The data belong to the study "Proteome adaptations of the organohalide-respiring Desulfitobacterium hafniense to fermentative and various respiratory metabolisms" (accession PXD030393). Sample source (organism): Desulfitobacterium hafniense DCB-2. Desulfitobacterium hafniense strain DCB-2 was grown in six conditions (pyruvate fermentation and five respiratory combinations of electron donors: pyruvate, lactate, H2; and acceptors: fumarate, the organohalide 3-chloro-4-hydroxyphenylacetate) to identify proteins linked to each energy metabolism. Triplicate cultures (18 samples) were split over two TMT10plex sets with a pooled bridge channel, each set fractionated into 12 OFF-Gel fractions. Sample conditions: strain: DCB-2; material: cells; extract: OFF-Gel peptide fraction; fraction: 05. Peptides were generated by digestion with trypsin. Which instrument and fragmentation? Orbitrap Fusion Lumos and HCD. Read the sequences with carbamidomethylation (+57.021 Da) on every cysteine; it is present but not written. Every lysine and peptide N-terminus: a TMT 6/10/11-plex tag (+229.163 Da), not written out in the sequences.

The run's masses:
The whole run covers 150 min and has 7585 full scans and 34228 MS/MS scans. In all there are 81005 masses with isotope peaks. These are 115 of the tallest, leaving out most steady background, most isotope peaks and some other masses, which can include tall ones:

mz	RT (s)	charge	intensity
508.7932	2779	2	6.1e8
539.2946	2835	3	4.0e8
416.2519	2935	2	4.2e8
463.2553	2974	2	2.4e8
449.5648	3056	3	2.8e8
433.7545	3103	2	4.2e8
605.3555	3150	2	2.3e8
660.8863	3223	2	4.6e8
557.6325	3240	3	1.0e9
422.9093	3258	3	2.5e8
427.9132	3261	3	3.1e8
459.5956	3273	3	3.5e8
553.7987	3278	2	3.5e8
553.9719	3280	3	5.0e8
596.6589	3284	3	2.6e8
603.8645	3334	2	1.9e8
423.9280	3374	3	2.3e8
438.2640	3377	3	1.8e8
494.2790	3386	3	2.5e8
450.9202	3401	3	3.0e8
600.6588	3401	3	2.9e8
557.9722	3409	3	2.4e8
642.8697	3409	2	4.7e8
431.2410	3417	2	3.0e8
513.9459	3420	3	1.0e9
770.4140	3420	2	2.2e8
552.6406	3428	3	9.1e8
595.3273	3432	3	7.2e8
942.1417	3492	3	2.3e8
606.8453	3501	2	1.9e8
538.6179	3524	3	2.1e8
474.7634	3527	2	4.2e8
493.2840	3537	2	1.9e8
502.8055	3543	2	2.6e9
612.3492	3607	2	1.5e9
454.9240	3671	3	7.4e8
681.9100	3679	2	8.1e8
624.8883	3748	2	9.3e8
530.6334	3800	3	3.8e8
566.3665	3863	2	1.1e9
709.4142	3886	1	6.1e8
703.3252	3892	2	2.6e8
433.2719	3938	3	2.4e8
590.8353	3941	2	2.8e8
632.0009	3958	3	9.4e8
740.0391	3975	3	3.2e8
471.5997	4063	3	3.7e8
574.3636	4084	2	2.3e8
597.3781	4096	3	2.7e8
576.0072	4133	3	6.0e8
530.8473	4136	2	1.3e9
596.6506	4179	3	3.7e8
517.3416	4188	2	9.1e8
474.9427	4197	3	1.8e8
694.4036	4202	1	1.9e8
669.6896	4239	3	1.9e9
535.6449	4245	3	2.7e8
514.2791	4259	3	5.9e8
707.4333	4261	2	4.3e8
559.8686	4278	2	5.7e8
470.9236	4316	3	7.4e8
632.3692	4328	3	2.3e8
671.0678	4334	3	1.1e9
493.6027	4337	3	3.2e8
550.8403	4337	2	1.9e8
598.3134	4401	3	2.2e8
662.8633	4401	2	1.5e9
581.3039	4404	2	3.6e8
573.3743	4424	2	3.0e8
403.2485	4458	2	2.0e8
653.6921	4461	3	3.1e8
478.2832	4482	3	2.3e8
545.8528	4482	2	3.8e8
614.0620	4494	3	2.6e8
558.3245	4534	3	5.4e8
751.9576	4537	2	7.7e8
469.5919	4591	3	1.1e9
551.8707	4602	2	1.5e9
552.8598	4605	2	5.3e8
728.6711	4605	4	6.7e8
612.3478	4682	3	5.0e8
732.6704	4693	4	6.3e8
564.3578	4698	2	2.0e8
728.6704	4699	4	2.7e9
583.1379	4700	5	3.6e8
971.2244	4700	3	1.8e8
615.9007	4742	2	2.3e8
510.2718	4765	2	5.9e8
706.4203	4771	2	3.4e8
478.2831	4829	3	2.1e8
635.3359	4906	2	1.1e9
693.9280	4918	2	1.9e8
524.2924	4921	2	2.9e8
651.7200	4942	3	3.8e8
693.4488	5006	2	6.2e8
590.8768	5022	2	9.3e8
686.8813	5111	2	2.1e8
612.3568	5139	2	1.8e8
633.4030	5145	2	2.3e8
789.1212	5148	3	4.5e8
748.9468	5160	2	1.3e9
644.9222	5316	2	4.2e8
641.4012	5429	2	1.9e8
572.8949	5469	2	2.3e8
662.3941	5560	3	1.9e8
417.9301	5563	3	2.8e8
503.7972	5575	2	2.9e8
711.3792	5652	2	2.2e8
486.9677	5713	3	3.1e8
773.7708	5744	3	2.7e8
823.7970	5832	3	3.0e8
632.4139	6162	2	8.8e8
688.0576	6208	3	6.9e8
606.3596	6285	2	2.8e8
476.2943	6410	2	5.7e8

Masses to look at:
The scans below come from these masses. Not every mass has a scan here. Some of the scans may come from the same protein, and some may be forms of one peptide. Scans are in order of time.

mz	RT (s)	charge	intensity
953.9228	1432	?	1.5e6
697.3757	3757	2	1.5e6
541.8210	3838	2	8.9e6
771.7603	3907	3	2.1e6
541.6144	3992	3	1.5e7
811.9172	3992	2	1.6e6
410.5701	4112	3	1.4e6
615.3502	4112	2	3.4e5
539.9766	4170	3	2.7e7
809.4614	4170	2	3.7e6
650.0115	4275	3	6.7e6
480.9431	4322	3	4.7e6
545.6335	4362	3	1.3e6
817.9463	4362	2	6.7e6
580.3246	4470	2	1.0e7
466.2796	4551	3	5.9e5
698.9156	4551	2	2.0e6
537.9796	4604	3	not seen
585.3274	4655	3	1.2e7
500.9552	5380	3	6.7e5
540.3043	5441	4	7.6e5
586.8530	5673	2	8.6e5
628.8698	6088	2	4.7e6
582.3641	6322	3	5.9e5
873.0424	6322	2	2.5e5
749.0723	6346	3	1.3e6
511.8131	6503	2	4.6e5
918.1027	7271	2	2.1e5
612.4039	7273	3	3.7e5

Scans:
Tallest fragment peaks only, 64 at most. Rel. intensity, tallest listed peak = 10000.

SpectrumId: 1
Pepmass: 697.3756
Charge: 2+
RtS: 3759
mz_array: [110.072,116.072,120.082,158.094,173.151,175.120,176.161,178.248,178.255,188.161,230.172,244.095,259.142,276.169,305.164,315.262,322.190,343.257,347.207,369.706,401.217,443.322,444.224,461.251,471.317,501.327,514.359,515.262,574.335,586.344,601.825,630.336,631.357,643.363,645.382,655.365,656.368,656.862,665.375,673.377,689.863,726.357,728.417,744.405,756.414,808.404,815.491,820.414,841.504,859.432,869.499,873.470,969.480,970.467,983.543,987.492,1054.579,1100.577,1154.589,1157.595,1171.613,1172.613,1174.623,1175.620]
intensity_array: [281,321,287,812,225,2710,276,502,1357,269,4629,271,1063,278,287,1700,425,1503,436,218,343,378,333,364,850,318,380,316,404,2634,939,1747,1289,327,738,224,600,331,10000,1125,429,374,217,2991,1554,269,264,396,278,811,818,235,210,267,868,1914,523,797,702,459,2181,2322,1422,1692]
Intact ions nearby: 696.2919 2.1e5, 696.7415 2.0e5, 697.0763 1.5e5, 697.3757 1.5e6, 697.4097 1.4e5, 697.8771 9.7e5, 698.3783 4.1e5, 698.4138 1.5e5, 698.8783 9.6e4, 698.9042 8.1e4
Ion assignments:
175.120 y1
276.169 y2
347.207 y3
461.251 y4
574.335 y5
808.404 y7
343.257 b1
471.317 b2
586.344 b3
673.377 b4
820.414 b5
158.094 y1-NH3
259.142 y2-NH3
444.224 y4-NH3
744.405 y7-CH4SO
859.432 y8-CH4SO
987.492 y9-CH4SO
655.365 b4-H2O
756.414 b5-CH4SO
869.499 b6-CH4SO
983.543 b7-CH4SO
1054.579 b8-CH4SO
1100.577 b8-H2O
315.262 a1
443.322 a2
645.382 a4
665.375 parent-CH4SO++
230.172 intact tag
Assignment: IQDSM(ox)LNATR
How sure: secure, 99%
Protein: Prephenate dehydratase (pheA, B8G013)

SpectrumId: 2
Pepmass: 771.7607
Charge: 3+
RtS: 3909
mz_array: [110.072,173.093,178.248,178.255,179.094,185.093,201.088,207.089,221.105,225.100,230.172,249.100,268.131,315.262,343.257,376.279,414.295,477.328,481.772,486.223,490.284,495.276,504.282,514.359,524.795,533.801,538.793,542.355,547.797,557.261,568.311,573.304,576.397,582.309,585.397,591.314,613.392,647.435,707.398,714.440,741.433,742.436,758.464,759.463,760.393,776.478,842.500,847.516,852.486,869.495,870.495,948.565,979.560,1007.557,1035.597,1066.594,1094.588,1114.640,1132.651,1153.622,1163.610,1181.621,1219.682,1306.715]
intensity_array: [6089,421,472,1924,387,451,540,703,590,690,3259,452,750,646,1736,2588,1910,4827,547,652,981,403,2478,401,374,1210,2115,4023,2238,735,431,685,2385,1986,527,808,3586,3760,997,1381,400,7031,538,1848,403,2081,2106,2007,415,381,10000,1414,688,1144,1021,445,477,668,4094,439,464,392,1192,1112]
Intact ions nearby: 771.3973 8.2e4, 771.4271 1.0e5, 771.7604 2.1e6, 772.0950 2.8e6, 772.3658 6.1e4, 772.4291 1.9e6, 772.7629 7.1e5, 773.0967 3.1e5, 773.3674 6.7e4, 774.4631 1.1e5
Ion assignments:
376.279 y1
477.328 y2
576.397 y3
647.435 y4
776.478 y5
847.516 y6
948.565 y7
1035.597 y8
1132.651 y9
1219.682 y10
1306.715 y11
343.257 b1
414.295 b2
542.355 b3
613.392 b4
742.436 b5
870.495 b6
1007.557 b7
504.282 b7++
1094.588 b8
547.797 b8++
1181.621 b9
591.314 b9++
758.464 y5-H2O
1114.640 y9-H2O
852.486 b6-H2O
495.276 b7-H2O++
538.793 b8-H2O++
1163.610 b9-H2O
582.309 b9-H2O++
760.393 b13-H2O++
315.262 a1
514.359 a3
585.397 a4
714.440 a5
842.500 a6
979.560 a7
1066.594 a8
1153.622 a9
173.093 int TA
185.093 int SP
201.088 int AE
207.089 int HS-H2O
225.100 int HS
486.223 int PSTAE
557.261 int PSTAEA
110.072 immonium H
230.172 intact tag
Assignment: LAQAEQHSSPSTAEAVTK
How sure: secure, 99%
Protein: Prephenate dehydratase (pheA, B8G013)

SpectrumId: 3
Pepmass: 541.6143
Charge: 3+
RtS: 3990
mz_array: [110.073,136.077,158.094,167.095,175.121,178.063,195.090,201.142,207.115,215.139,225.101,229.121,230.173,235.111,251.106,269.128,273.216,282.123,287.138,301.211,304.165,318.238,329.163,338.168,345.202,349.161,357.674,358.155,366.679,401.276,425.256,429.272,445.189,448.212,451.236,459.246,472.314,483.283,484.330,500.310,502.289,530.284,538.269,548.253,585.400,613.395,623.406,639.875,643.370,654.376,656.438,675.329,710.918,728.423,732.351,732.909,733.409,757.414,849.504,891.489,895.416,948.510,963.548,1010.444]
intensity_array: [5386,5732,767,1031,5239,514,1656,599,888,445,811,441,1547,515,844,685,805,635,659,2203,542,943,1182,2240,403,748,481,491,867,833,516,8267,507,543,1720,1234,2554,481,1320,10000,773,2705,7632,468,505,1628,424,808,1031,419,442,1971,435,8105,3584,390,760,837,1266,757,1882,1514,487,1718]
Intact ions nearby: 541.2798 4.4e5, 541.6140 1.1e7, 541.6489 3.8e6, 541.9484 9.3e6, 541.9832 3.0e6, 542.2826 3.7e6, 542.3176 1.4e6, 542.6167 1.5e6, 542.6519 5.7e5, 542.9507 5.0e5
Ion assignments:
175.121 y1
304.165 y2
451.236 y3
538.269 y4
675.329 y5
338.168 y5++
732.351 y6
366.679 y6++
895.416 y7
448.212 y7++
1010.444 y8
301.211 b1
429.272 b2
500.310 b3
613.395 b4
728.423 b5
891.489 b6
948.510 b7
158.094 y1-NH3
287.138 y2-NH3
329.163 y5-H2O++
357.674 y6-H2O++
483.283 b3-NH3
273.216 a1
401.276 a2
472.314 a3
585.400 a4
167.095 int GH-CO
195.090 int GH
207.115 int SF-CO
225.101 int HS
229.121 int ID
235.111 int SF
282.123 int GHS
358.155 int YGH
445.189 int YGHS
110.073 immonium H
136.077 immonium Y
230.173 intact tag
Assignment: AQAIDYGHSFER
How sure: secure, 99%
Protein: Endoribonuclease YbeY (ybeY, B8FUL3)
Likely interfering peptide: DNALNPERPVLR (3+, m/z 541.65): b2 459.246, y4 484.330, b3 530.284, b4 643.370, b5 757.414

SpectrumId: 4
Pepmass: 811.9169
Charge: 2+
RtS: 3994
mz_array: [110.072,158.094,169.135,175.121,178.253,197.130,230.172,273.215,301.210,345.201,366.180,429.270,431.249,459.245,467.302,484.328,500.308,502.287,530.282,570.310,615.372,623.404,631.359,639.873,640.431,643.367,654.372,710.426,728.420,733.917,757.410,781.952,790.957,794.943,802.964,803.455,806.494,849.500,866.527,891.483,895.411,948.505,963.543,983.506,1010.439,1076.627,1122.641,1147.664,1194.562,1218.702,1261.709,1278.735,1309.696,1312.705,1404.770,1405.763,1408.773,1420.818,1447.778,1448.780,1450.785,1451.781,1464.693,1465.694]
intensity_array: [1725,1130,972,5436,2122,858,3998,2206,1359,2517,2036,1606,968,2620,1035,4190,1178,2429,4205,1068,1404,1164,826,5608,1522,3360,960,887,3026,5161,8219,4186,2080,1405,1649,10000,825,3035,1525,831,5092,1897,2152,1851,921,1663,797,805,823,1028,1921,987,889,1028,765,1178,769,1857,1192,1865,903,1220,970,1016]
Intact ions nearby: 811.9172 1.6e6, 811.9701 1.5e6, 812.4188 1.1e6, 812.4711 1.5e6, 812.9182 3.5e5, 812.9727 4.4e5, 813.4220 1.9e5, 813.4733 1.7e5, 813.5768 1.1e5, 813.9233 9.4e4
The same neutral mass as scan 3, in a different charge state and at about the same time. Recurring here: that scan's b2, b3, b5, b6, b7, y1, y7 and y8.
Ion assignments:
175.121 y1
895.411 y7
1010.439 y8
1194.562 y10
301.210 b1
429.270 b2
500.308 b3
728.420 b5
891.483 b6
948.505 b7
158.094 y1-NH3
273.215 a1
110.072 immonium H
230.172 intact tag
Assignment: AQAIDYGHSFER
How sure: secure, 99%
Protein: Endoribonuclease YbeY (ybeY, B8FUL3)
Likely interfering peptide: DNALNPERPVLR (2+, m/z 811.97): b2 459.245, y4 484.328, b3 530.282, y5 640.431, b4 643.367, b5 757.410, y7 866.527, b7 983.506, y11 1278.735

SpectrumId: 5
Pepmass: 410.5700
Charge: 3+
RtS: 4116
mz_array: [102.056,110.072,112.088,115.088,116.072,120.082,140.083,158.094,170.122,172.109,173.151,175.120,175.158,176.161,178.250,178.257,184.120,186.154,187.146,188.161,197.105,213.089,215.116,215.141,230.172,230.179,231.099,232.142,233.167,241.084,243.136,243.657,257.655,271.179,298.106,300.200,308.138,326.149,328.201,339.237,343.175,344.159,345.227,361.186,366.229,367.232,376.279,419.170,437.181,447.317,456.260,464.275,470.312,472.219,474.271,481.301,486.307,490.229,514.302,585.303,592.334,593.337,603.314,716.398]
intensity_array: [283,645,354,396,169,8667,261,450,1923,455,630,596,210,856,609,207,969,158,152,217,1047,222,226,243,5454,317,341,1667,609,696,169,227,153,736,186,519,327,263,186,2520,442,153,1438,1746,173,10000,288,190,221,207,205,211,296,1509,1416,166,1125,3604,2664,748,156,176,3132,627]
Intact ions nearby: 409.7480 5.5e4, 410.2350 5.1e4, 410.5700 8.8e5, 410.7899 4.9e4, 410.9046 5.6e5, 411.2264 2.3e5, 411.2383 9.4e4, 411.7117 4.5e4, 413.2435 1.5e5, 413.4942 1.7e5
Ion assignments:
345.227 y3
474.271 y4
603.314 y5
716.398 y6
367.232 b1
184.120 b1++
514.302 b2
257.655 b2++
271.179 y2-NH3
328.201 y3-NH3
456.260 y4-H2O
585.303 y5-H2O
339.237 a1
486.307 a2
215.141 int IE-CO
243.136 int IE
343.175 int EGR
472.219 int EEGR
102.056 immonium E
110.072 immonium H
112.088 immonium R-NH3
120.082 immonium F
230.172 intact tag
Assignment: HFIEEGRI
How sure: secure, 99%
Protein: Uncharacterized protein (Dhaf_0628, B8FV48)

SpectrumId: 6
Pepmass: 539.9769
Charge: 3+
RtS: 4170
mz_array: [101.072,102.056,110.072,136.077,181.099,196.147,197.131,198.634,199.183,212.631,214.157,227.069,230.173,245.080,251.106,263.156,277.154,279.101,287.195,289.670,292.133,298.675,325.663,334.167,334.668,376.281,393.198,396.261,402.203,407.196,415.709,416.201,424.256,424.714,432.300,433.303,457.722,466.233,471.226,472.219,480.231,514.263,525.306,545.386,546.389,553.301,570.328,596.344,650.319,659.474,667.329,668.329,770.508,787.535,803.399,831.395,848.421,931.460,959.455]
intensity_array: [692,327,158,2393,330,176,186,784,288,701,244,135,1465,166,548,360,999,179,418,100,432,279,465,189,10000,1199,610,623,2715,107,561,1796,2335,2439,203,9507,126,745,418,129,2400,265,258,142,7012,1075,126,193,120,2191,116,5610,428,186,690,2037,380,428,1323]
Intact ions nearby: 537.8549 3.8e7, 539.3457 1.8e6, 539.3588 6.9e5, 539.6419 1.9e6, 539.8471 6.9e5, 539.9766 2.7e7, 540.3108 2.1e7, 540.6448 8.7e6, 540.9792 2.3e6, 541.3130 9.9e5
Ion assignments:
376.281 y1
433.303 y2
546.389 y3
659.474 y4
787.535 y5
287.195 b1
424.256 b2
212.631 b2++
553.301 b3
277.154 b3++
668.329 b4
334.668 b4++
831.395 b5
416.201 b5++
959.455 b6
480.231 b6++
770.508 y5-NH3
650.319 b4-H2O
325.663 b4-H2O++
407.196 b5-H2O++
471.226 b6-H2O++
396.261 a2
525.306 a3
803.399 a5
931.460 a6
227.069 int ED-H2O
245.080 int ED
251.106 int DY-CO
279.101 int DY
292.133 int YQ
101.072 immonium Q
102.056 immonium E
110.072 immonium H
136.077 immonium Y
230.173 intact tag
Assignment: GHEDYQIIGK
How sure: secure, 99%
Protein: UDP-N-acetylmuramoyl-L-alanyl-D-glutamate--2,6-diaminopimelate ligase (murE, B8FT61)

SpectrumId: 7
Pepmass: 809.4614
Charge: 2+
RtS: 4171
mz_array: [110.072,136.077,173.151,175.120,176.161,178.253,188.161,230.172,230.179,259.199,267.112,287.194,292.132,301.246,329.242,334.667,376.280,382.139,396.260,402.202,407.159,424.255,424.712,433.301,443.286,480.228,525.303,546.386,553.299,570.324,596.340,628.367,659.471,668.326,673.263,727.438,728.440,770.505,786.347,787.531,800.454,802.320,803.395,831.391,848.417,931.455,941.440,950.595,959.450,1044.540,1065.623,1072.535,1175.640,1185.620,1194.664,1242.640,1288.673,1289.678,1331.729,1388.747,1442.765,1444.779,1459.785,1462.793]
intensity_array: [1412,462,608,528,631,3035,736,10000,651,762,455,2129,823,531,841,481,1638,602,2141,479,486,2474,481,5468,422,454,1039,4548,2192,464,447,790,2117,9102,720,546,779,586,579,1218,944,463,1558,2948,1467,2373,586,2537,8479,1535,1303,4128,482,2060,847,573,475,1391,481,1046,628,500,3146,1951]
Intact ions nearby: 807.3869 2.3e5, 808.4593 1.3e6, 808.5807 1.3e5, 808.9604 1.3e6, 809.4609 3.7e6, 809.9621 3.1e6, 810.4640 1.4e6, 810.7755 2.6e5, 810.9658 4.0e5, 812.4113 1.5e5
Same neutral mass as scan 6, in a different charge state and at about the same time. The peaks in common include scan 6's b5, b6, b6++, y1, y2, y3, y4 and y5.
Ion assignments:
376.280 y1
433.301 y2
546.386 y3
659.471 y4
787.531 y5
950.595 y6
1065.623 y7
1194.664 y8
1331.729 y9
287.194 b1
424.255 b2
553.299 b3
668.326 b4
831.391 b5
959.450 b6
480.228 b6++
1072.535 b7
1185.620 b8
1242.640 b9
770.505 y5-NH3
941.440 b6-H2O
259.199 a1
396.260 a2
525.303 a3
803.395 a5
931.455 a6
1044.540 a7
800.454 parent-H2O++
267.112 int HE
292.132 int YQ
382.139 int HED
407.159 int DYQ
110.072 immonium H
136.077 immonium Y
230.172 intact tag
Assignment: GHEDYQIIGK
How sure: secure, 99%
Protein: UDP-N-acetylmuramoyl-L-alanyl-D-glutamate--2,6-diaminopimelate ligase (murE, B8FT61)

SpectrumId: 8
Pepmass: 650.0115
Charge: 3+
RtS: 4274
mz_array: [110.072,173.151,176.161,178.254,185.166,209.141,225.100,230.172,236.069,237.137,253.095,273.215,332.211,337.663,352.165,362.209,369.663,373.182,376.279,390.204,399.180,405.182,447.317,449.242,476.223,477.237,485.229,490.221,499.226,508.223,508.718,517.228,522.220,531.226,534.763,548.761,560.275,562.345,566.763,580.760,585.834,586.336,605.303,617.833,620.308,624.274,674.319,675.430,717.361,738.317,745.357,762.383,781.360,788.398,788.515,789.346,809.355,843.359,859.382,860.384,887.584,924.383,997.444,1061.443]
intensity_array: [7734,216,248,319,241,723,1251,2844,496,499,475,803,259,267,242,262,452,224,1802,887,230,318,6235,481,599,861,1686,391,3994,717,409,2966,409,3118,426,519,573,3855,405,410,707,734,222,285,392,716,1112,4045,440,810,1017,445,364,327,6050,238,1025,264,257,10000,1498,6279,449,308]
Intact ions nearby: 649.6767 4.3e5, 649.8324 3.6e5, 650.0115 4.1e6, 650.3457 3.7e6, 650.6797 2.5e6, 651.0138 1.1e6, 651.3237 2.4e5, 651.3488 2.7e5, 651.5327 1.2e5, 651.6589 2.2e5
Ion assignments:
376.279 y1
447.317 y2
562.345 y3
675.430 y4
788.515 y5
887.584 y6
390.204 b1
477.237 b2
624.274 b3
738.317 b4
809.355 b5
924.383 b6
1061.443 b7
531.226 b7++
580.760 b8++
560.275 b3-CH4SO
674.319 b4-CH4SO
745.357 b5-CH4SO
860.384 b6-CH4SO
997.444 b7-CH4SO
522.220 b7-H2O++
362.209 a1
449.242 a2
781.360 a5
209.141 int HV-CO
225.100 int DH-CO
237.137 int HV
253.095 int DH
352.165 int DHV
110.072 immonium H
230.172 intact tag
Assignment: CSM(ox)NADHVLLDAK
How sure: secure, 99%
Protein: 3-hydroxyacyl-CoA dehydrogenase NAD-binding (Dhaf_4532, B8FWN5)

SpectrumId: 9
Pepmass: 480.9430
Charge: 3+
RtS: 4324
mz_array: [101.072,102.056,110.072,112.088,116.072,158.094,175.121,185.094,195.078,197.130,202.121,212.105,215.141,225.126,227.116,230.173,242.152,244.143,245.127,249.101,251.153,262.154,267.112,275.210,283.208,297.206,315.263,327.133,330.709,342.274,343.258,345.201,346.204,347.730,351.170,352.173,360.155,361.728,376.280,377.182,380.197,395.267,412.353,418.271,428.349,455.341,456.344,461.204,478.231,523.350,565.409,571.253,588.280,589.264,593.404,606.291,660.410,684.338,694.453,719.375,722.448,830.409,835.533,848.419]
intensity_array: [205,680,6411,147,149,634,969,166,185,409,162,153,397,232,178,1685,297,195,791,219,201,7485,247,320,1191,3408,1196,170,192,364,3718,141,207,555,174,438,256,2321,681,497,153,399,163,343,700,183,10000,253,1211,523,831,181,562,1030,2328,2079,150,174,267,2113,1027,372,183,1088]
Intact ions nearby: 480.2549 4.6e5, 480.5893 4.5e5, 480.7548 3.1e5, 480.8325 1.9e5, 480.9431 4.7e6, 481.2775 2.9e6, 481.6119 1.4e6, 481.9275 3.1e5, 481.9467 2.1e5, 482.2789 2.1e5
Ion assignments:
175.121 y1
262.154 y2
377.182 y3
478.231 y4
606.291 y5
719.375 y6
848.419 y7
343.258 b1
456.344 b2
593.404 b3
297.206 b3++
722.448 b4
361.728 b4++
835.533 b5
418.271 b5++
158.094 y1-NH3
244.143 y2-H2O
245.127 y2-NH3
360.155 y3-NH3
461.204 y4-NH3
588.280 y5-H2O
589.264 y5-NH3
830.409 y7-H2O
315.263 a1
428.349 a2
565.409 a3
694.453 a4
242.152 int LQ
249.101 int HE-H2O
251.153 int LH
267.112 int HE
380.197 int LHE
101.072 immonium Q
102.056 immonium E
110.072 immonium H
112.088 immonium R-NH3
230.173 intact tag
Assignment: ILHELQTDSR
How sure: secure, 99%
Protein: Transcriptional regulator, AsnC family (Dhaf_2206, B8FSM9)

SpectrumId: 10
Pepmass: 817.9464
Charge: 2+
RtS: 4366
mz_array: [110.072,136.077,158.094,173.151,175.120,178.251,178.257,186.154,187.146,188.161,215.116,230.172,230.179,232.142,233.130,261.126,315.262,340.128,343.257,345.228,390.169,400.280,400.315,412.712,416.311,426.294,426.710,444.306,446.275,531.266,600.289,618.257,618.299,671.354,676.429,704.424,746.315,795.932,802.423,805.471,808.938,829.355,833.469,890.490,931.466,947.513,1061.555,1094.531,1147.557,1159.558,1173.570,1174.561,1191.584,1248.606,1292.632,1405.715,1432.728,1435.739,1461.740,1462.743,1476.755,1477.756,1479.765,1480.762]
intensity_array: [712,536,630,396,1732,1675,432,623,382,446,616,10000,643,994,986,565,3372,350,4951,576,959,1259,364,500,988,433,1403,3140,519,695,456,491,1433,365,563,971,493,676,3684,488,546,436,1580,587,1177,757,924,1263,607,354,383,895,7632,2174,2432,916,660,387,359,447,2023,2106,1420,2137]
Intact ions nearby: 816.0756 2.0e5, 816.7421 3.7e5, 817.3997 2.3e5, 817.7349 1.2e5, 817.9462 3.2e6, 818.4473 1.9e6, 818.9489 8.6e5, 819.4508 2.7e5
Ion assignments:
175.120 y1
232.142 y2
345.228 y3
446.275 y4
802.423 y8
931.466 y9
1094.531 y10
1191.584 y11
1292.632 y12
343.257 b1
444.306 b2
704.424 b4
833.469 b5
890.490 b6
947.513 b7
1061.555 b8
158.094 y1-NH3
215.116 y2-NH3
671.354 y6-NH3
1173.570 y11-H2O
1174.561 y11-NH3
426.294 b2-H2O
315.262 a1
416.311 a2
676.429 a4
805.471 a5
808.938 parent-H2O++
233.130 int PY-CO
261.126 int PY
390.169 int PYE
618.257 int PYEGGN
136.077 immonium Y
230.172 intact tag
Assignment: LTPYEGGNQTIGR
How sure: secure, 99%
Protein: NADH-quinone oxidoreductase subunit A (nuoA, Q24UB5)

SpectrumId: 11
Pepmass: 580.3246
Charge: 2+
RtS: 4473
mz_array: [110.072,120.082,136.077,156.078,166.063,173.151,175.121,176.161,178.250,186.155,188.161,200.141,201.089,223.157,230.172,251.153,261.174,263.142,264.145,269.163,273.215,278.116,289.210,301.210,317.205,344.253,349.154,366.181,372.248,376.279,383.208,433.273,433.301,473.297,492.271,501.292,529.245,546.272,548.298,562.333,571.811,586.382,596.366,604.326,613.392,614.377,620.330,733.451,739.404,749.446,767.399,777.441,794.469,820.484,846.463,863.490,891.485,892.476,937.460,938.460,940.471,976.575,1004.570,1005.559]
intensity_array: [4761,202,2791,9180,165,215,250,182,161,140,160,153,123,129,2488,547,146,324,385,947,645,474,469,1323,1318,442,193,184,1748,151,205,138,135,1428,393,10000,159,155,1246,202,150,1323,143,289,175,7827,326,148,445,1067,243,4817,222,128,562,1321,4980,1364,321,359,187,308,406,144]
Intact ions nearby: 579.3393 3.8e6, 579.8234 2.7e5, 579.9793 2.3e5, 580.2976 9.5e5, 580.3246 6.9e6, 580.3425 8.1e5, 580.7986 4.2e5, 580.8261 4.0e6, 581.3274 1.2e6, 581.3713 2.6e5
Ion assignments:
156.078 y1
269.163 y2
383.208 y3
546.272 y4
301.210 b1
372.248 b2
501.292 b3
614.377 b4
777.441 b5
891.485 b6
1004.570 b7
251.153 y2-H2O
366.181 y3-NH3
529.245 y4-NH3
596.366 b4-H2O
273.215 a1
344.253 a2
473.297 a3
586.382 a4
749.446 a5
863.490 a6
976.575 a7
571.811 parent-NH3++
201.089 int AE
278.116 int YN
110.072 immonium H
136.077 immonium Y
230.172 intact tag
Assignment: AAEIYNLH
How sure: secure, 99%
Protein: Prephenate dehydratase (pheA, B8G013)

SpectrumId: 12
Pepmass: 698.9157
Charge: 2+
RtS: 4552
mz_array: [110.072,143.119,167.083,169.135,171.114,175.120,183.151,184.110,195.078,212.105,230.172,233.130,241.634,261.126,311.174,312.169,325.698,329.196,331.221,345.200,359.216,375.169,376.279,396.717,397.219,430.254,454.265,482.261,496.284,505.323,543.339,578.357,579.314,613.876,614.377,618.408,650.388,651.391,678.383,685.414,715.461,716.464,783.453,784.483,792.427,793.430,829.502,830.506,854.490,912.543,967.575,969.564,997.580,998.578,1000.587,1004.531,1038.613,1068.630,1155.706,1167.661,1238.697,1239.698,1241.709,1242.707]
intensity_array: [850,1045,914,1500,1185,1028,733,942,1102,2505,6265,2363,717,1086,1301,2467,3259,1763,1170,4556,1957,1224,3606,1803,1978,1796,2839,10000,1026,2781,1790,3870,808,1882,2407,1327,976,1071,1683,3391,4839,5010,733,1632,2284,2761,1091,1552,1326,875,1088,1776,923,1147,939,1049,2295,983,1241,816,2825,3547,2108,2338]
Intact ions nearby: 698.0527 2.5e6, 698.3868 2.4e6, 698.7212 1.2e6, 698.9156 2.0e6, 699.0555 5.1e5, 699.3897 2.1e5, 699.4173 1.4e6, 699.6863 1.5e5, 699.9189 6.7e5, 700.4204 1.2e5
Ion assignments:
175.120 y1
329.196 y3
783.453 y8
854.490 y9
967.575 y10
1038.613 y11
359.216 b1
430.254 b2
543.339 b3
614.377 b4
685.414 b5
784.483 b6
912.543 b7
969.564 b8
1068.630 b9
312.169 y3-NH3
331.221 a1
311.174 int GVPG
230.172 intact tag
Assignment: EALAAVQGVPGR
How sure: secure, 99%
Protein: UDP-N-acetylmuramoyl-L-alanyl-D-glutamate--2,6-diaminopimelate ligase (murE, B8FT61)

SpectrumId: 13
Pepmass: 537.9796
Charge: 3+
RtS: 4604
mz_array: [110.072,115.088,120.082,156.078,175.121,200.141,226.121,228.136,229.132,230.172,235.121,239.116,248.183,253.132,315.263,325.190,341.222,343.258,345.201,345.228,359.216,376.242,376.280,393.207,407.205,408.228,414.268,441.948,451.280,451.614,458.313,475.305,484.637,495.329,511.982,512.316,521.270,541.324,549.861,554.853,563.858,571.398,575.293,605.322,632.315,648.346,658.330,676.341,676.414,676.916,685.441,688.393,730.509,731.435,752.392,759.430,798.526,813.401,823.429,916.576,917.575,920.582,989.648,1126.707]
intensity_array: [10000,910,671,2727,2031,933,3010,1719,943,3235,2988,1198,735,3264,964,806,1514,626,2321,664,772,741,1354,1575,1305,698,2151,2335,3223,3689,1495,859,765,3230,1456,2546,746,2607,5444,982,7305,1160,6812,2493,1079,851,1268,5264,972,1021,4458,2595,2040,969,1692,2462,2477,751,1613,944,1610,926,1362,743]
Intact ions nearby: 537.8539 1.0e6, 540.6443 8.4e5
Ion assignments:
175.121 y1
345.228 y3
458.313 y4
571.398 y5
685.441 y6
798.526 y7
359.216 b1
575.293 b3
676.341 b4
813.401 b5
407.205 b5++
229.132 y2-NH3
658.330 b4-H2O
648.346 a4
341.222 int INI
110.072 immonium H
230.172 intact tag
Assignment: ETDTHINILVAR selected as M+1
How sure: secure, 99%
Protein: Uncharacterized protein (Dhaf_0628, B8FV48)

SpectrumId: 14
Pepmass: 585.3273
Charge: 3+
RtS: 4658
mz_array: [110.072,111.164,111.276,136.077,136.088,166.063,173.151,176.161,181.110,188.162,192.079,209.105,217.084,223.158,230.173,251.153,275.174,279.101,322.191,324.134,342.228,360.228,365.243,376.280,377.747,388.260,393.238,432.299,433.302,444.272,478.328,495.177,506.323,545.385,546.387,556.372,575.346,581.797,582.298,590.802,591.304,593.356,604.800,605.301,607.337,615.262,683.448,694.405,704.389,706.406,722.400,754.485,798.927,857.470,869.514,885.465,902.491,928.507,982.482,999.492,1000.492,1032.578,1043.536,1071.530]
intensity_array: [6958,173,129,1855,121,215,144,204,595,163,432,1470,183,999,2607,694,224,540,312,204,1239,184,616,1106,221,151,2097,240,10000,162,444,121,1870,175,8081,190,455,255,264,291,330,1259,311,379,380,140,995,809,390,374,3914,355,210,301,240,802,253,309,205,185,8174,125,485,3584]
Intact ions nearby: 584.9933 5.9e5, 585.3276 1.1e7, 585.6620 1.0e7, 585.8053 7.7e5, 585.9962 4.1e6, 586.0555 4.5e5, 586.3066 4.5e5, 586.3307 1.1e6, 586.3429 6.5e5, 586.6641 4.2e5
Ion assignments:
376.280 y1
433.302 y2
546.387 y3
683.448 y4
342.228 y4++
754.485 y5
377.747 y5++
869.514 y6
1032.578 y7
393.238 b1
506.323 b2
593.356 b3
722.400 b4
885.465 b5
1000.492 b6
1071.530 b7
604.800 b8++
575.346 b3-H2O
704.389 b4-H2O
982.482 b6-H2O
365.243 a1
478.328 a2
694.405 a4
857.470 a5
1043.536 a7
181.110 int AH-CO
209.105 int AH
217.084 int SE
223.158 int HL-CO
251.153 int HL
279.101 int YD
322.191 int AHL
324.134 int DAH
495.177 int SEYD
110.072 immonium H
136.077 immonium Y
230.173 intact tag
605.301 b8++ M+1
Assignment: YISEYDAHLGK
How sure: secure, 99%
Protein: 3-hydroxyacyl-CoA dehydrogenase NAD-binding (Dhaf_4532, B8FWN5)

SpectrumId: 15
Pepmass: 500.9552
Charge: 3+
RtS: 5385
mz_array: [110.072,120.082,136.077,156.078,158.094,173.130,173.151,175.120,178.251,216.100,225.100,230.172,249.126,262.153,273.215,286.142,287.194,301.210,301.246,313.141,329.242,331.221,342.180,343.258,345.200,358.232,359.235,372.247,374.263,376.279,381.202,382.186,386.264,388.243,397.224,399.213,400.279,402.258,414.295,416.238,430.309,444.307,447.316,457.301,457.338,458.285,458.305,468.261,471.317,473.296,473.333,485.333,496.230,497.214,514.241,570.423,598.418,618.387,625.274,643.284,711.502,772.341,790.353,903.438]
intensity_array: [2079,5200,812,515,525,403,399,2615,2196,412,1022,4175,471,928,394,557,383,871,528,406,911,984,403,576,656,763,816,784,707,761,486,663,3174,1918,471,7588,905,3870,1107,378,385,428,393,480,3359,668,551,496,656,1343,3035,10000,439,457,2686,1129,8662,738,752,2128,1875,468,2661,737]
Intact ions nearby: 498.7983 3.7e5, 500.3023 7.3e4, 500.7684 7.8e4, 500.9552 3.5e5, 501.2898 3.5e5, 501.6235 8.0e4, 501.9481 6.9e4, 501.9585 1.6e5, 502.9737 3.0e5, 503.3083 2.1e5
Ion assignments:
175.120 y1
262.153 y2
399.213 y3
514.241 y4
643.284 y5
790.353 y6
903.438 y7
329.242 b1
386.264 b2
485.333 b3
598.418 b4
711.502 b5
158.094 y1-NH3
381.202 y3-H2O
382.186 y3-NH3
496.230 y4-H2O
497.214 y4-NH3
625.274 y5-H2O
313.141 y5-H2O++
772.341 y6-H2O
301.246 a1
457.338 a3
570.423 a4
225.100 int HS
110.072 immonium H
120.082 immonium F
230.172 intact tag
Assignment: VGVLIFEN(deam)HSR
How sure: secure, 99%
Protein: Transcriptional regulator (Dhaf_3585, B8FQR5)

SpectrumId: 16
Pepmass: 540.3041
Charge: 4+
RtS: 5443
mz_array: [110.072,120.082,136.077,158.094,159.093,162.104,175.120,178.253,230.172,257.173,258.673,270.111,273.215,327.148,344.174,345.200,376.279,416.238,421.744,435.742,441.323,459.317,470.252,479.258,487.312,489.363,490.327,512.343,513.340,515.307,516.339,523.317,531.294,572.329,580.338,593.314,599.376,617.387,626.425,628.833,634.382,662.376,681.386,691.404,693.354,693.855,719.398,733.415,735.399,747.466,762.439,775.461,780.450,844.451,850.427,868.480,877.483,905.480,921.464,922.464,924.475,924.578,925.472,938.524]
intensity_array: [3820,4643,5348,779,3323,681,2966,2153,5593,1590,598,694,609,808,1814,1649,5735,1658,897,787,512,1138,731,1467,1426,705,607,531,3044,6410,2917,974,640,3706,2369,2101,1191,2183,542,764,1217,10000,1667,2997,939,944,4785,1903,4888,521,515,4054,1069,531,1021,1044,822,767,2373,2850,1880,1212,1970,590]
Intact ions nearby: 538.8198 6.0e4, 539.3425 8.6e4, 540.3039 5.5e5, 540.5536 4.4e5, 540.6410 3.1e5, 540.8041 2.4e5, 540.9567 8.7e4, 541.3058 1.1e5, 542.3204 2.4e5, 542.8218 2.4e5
Ion assignments:
376.279 y1
513.340 y2
257.173 y2++
626.425 y3
490.327 b2
733.415 b4
435.742 b5++
479.258 b6++
593.314 b8++
628.833 b9++
693.354 b10++
470.252 b6-H2O++
110.072 immonium H
120.082 immonium F
230.172 intact tag
693.855 b10++ M+1
Assignment: FLQDHSIDAEFIHK
How sure: secure, 99%
Protein: Carbamoyl-phosphate synthase, large subunit (Dhaf_0352, B8G1P6)

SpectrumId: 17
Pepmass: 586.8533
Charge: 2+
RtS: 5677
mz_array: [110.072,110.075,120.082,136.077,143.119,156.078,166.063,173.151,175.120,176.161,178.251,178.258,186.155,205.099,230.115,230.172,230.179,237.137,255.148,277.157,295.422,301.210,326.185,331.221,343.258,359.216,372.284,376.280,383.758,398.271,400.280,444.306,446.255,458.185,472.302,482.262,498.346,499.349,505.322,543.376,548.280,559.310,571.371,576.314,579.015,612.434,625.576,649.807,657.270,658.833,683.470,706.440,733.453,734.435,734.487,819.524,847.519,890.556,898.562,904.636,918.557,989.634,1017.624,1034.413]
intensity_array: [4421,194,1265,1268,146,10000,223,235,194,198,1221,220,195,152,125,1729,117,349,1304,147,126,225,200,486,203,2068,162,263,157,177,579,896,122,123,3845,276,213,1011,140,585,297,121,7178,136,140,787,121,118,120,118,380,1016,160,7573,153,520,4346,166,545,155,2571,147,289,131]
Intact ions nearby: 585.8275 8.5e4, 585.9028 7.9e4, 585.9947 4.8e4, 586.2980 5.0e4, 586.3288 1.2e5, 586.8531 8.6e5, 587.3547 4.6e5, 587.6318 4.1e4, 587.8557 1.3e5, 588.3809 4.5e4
Ion assignments:
156.078 y1
255.148 y2
326.185 y3
359.216 b1
472.302 b2
571.371 b3
734.435 b4
847.519 b5
918.557 b6
1017.624 b7
237.137 y2-H2O
331.221 a1
444.306 a2
543.376 a3
706.440 a4
819.524 a5
989.634 a7
277.157 int YL
110.072 immonium H
136.077 immonium Y
230.172 intact tag
Assignment: ELVYLAVH
How sure: secure, 99%
Protein: Endoribonuclease YbeY (ybeY, B8FUL3)

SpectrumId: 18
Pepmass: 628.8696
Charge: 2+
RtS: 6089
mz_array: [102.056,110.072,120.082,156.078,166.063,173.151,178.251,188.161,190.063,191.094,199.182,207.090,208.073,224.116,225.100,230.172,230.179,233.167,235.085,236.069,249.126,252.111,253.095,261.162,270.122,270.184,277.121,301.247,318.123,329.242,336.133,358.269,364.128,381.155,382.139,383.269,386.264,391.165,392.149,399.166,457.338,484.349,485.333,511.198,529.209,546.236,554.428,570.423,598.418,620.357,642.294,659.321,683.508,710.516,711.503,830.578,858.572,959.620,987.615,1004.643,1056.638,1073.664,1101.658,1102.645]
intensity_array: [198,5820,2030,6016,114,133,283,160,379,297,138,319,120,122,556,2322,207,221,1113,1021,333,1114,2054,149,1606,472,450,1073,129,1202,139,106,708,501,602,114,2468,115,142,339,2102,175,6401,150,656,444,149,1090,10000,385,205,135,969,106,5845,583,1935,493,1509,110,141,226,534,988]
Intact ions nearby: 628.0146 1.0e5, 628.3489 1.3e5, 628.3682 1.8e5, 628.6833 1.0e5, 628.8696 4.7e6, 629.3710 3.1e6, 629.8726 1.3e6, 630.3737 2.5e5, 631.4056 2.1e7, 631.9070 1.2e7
Relative to scan 15, the neutral mass is about 244.12 Da lighter. The peaks in common include scan 15's b1, b2, b3, b4 and b5. Moved by the same mass: scan 15's y4 to 270.122 (y2 here), y5 to 399.166 (y3 here), y6 to 546.236 (y4 here), y7 to 659.321 (y5 here).
Ion assignments:
156.078 y1
270.122 y2
399.166 y3
546.236 y4
659.321 y5
329.242 b1
386.264 b2
485.333 b3
598.418 b4
711.503 b5
858.572 b6
987.615 b7
1101.658 b8
252.111 y2-H2O
253.095 y2-NH3
381.155 y3-H2O
382.139 y3-NH3
529.209 y4-NH3
642.294 y5-NH3
301.247 a1
358.269 a2
457.338 a3
570.423 a4
683.508 a5
830.578 a6
959.620 a7
1073.664 a8
620.357 parent-NH3++
233.167 int IF-CO
249.126 int FE-CO
261.162 int IF
270.184 int GVL
277.121 int FE
383.269 int GVLI
391.165 int FEN
102.056 immonium E
110.072 immonium H
120.082 immonium F
230.172 intact tag
Assignment: VGVLIFENH
How sure: secure, 99%
Protein: Transcriptional regulator (Dhaf_3585, B8FQR5)

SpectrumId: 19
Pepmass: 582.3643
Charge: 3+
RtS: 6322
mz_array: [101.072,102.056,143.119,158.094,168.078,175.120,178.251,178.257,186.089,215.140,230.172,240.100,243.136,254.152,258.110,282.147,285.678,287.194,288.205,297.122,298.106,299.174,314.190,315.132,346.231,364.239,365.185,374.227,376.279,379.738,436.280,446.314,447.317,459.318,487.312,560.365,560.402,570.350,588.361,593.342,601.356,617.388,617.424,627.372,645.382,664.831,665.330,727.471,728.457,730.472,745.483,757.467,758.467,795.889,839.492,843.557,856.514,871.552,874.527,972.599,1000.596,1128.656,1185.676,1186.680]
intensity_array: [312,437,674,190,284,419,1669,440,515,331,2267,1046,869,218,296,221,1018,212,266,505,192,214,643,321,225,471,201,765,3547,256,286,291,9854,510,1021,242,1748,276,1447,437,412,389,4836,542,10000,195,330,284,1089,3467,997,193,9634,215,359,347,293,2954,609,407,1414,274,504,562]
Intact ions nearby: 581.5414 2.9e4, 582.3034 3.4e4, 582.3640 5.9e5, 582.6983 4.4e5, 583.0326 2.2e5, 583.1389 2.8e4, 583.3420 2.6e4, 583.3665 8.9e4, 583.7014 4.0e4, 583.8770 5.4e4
Ion assignments:
376.279 y1
447.317 y2
560.402 y3
617.424 y4
745.483 y5
874.527 y6
287.194 b1
374.227 b2
487.312 b3
588.361 b4
645.382 b5
758.467 b6
871.552 b7
1000.596 b8
1128.656 b9
1185.676 b10
728.457 y5-NH3
856.514 y6-H2O
570.350 b4-H2O
627.372 b5-H2O
346.231 a2
459.318 a3
560.365 a4
617.388 a5
730.472 a6
843.557 a7
972.599 a8
158.094 int QG-CO
186.089 int QG
215.140 int LT
240.100 int EQ-H2O
243.136 int LE
258.110 int EQ
297.122 int EQG-H2O
299.174 int QGI
315.132 int EQG
101.072 immonium Q
102.056 immonium E
230.172 intact tag
1186.680 b10 M+1
Assignment: GSLTGLLEQGIAK
How sure: secure, 99%
Protein: Endoribonuclease YbeY (ybeY, B8FUL3)

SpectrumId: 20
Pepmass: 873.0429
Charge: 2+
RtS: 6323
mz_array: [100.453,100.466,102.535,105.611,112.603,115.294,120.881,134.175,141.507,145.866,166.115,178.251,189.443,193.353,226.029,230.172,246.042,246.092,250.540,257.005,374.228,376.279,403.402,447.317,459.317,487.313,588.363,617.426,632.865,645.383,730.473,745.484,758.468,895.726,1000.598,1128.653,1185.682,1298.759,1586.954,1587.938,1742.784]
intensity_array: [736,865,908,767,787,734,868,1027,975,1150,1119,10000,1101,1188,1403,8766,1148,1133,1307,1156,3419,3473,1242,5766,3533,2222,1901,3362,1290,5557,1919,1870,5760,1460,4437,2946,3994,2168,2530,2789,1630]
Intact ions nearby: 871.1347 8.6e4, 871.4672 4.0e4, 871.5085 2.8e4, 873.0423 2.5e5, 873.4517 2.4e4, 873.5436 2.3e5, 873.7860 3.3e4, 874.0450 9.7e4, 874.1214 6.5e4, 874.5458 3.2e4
The same neutral mass as scan 19, in a different charge state and at about the same time. Recurring here: that scan's b6, b8, b9, b10, y1, y2, y4 and y5.
Ion assignments:
376.279 y1
447.317 y2
617.426 y4
745.484 y5
374.228 b2
487.313 b3
588.363 b4
645.383 b5
758.468 b6
1000.598 b8
1128.653 b9
1185.682 b10
1298.759 b11
459.317 a3
730.473 a6
230.172 intact tag
Assignment: GSLTGLLEQGIAK
How sure: secure, 99%
Protein: Endoribonuclease YbeY (ybeY, B8FUL3)

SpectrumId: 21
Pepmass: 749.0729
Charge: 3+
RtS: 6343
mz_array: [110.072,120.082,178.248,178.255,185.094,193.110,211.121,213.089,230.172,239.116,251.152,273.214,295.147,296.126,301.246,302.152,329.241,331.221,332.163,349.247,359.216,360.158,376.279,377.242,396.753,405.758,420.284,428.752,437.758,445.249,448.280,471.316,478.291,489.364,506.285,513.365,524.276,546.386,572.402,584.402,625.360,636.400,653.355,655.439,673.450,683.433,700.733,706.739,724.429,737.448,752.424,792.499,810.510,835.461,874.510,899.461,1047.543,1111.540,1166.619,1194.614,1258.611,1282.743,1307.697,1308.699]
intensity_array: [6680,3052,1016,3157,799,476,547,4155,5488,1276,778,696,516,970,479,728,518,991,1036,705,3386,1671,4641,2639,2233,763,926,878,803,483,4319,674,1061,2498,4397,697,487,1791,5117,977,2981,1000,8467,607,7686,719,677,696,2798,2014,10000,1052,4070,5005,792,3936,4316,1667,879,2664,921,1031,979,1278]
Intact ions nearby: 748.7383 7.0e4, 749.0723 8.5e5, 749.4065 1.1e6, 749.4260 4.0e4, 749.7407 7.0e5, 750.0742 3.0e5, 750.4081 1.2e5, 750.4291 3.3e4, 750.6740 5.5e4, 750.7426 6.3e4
Ion assignments:
376.279 y1
489.364 y2
636.400 y3
737.448 y4
874.510 y5
437.758 y5++
359.216 b1
506.285 b2
653.355 b3
752.424 b4
899.461 b5
1111.540 b7
1258.611 b8
572.402 y3-CH4SO
673.450 y4-CH4SO
810.510 y5-CH4SO
405.758 y5-CH4SO++
428.752 y5-H2O++
1282.743 y9-CH4SO
835.461 b5-CH4SO
1047.543 b7-CH4SO
1194.614 b8-CH4SO
1307.697 b9-CH4SO
331.221 a1
478.291 a2
625.360 a3
724.429 a4
185.094 int PD-CO
211.121 int HT-CO
213.089 int PD
239.116 int HT
251.152 int IH
295.147 int FF
360.158 int PDF
110.072 immonium H
120.082 immonium F
230.172 intact tag
1308.699 b9-CH4SO M+1
Assignment: EFFVM(ox)PDFIHTM(ox)IK
How sure: secure, 99%
Protein: 3-hydroxyacyl-CoA dehydrogenase NAD-binding (Dhaf_4532, B8FWN5)

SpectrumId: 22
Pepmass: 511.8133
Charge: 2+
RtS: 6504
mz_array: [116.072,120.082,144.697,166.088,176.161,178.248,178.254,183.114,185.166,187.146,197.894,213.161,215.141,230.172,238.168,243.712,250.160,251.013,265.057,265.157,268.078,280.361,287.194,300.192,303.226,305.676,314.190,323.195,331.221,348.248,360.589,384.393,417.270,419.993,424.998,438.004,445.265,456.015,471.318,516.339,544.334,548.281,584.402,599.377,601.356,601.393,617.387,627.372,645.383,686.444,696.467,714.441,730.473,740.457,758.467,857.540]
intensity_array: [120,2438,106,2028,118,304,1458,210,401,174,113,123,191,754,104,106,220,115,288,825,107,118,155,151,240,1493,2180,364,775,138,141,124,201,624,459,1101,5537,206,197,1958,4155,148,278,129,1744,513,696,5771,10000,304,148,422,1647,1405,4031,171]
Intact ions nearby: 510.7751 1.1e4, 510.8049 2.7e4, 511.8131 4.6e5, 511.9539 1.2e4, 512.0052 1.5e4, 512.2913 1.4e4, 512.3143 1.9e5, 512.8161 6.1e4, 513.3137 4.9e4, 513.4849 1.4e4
Ion assignments:
166.088 y1
265.157 y2
331.221 b1
445.265 b2
544.334 b3
645.383 b4
758.467 b5
857.540 b6
627.372 b4-H2O
740.457 b5-H2O
303.226 a1
417.270 a2
516.339 a3
617.387 a4
730.473 a5
185.166 int LV-CO
187.146 int TL-CO
213.161 int LV
215.141 int TL
120.082 immonium F
230.172 intact tag
Assignment: TNVTLVF
How sure: secure, 99%
Protein: Probable transaldolase (tal, B8FZ81)

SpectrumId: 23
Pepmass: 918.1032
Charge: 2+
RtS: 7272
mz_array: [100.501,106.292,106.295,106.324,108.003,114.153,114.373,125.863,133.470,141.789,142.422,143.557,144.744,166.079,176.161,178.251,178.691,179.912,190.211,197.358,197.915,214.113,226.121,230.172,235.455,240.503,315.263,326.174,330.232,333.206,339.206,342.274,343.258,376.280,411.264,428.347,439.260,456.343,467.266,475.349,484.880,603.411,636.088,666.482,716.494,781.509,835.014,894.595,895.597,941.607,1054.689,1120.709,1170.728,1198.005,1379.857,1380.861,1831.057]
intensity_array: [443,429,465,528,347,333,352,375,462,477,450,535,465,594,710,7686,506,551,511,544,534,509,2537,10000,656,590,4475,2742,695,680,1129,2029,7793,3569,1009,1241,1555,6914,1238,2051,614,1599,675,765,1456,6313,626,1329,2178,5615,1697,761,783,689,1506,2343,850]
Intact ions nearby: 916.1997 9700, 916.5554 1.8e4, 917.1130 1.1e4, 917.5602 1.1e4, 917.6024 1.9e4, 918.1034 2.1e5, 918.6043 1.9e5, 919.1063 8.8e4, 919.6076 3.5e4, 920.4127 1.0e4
Ion assignments:
376.280 y1
475.349 y2
603.411 y3
716.494 y4
941.607 y6
1054.689 y7
1379.857 y10
343.258 b1
456.343 b2
666.482 b4
781.509 b5
894.595 b6
315.263 a1
428.347 a2
226.121 int PQ
326.174 int PLD
339.206 int IPQ
439.260 int LPLD
467.266 int PQLQ
230.172 intact tag
1380.861 y10 M+1
Assignment: ILPLDIPQLQVK
How sure: secure, 99%
Protein: UDP-N-acetylmuramoyl-L-alanyl-D-glutamate--2,6-diaminopimelate ligase (murE, B8FT61)

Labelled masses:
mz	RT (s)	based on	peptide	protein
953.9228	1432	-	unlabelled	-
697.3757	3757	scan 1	IQDSM(ox)LNATR	pheA
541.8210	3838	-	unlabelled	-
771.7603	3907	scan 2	LAQAEQHSSPSTAEAVTK	pheA
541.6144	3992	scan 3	AQAIDYGHSFER	ybeY
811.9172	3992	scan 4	AQAIDYGHSFER	ybeY
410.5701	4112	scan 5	HFIEEGRI	Uncharacterized protein (B8FV48)
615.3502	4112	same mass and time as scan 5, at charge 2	HFIEEGRI	Uncharacterized protein (B8FV48)
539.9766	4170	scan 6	GHEDYQIIGK	murE
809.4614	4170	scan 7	GHEDYQIIGK	murE
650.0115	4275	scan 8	CSM(ox)NADHVLLDAK	3-hydroxyacyl-CoA dehydrogenase NAD-binding (B8FWN5)
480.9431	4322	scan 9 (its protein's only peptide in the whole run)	ILHELQTDSR	Transcriptional regulator, AsnC family (B8FSM9) (rests on one peptide)
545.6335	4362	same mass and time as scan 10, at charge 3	LTPYEGGNQTIGR	nuoA
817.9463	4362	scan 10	LTPYEGGNQTIGR	nuoA
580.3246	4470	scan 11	AAEIYNLH	pheA
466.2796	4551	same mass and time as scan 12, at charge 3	EALAAVQGVPGR	murE
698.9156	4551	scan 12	EALAAVQGVPGR	murE
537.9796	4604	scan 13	ETDTHINILVAR selected as M+1	Uncharacterized protein (B8FV48)
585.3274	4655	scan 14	YISEYDAHLGK	3-hydroxyacyl-CoA dehydrogenase NAD-binding (B8FWN5)
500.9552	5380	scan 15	VGVLIFEN(deam)HSR	Transcriptional regulator (B8FQR5)
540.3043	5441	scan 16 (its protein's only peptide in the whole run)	FLQDHSIDAEFIHK	Carbamoyl-phosphate synthase, large subunit (B8G1P6) (rests on one peptide)
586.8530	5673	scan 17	ELVYLAVH	ybeY
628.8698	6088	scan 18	VGVLIFENH	Transcriptional regulator (B8FQR5)
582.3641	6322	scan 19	GSLTGLLEQGIAK	ybeY
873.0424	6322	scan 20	GSLTGLLEQGIAK	ybeY
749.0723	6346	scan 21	EFFVM(ox)PDFIHTM(ox)IK	3-hydroxyacyl-CoA dehydrogenase NAD-binding (B8FWN5)
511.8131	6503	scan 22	TNVTLVF	tal
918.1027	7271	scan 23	ILPLDIPQLQVK	murE
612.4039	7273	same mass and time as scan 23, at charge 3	ILPLDIPQLQVK	murE

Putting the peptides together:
- Scans 1, 2 and 11: 3 peptides of Prephenate dehydratase (pheA, B8G013). These scans cover residues 127-144, 161-168 and 174-183 of its 286 residues.
- Scans 3, 4, 17, 19 and 20: 3 peptides of Endoribonuclease YbeY (ybeY, B8FUL3). These scans cover residues 18-30 and 104-123 of its 157 residues.
- Scans 5 and 13: 2 peptides of Uncharacterized protein (Dhaf_0628, B8FV48). These scans cover residues 351-362 and 472-479 of its 479 residues.
- Scans 6, 7, 12 and 23: 3 peptides of UDP-N-acetylmuramoyl-L-alanyl-D-glutamate--2,6-diaminopimelate ligase (murE, B8FT61). These scans cover residues 76-87, 329-340 and 464-473 of its 495 residues.
- Scans 8, 14 and 21: 3 peptides of 3-hydroxyacyl-CoA dehydrogenase NAD-binding (Dhaf_4532, B8FWN5). These scans cover residues 276-289, 677-689 and 730-740 of its 795 residues.
- Scans 15 and 18: 2 peptides of Transcriptional regulator (Dhaf_3585, B8FQR5). These scans cover residues 54-64 of its 92 residues.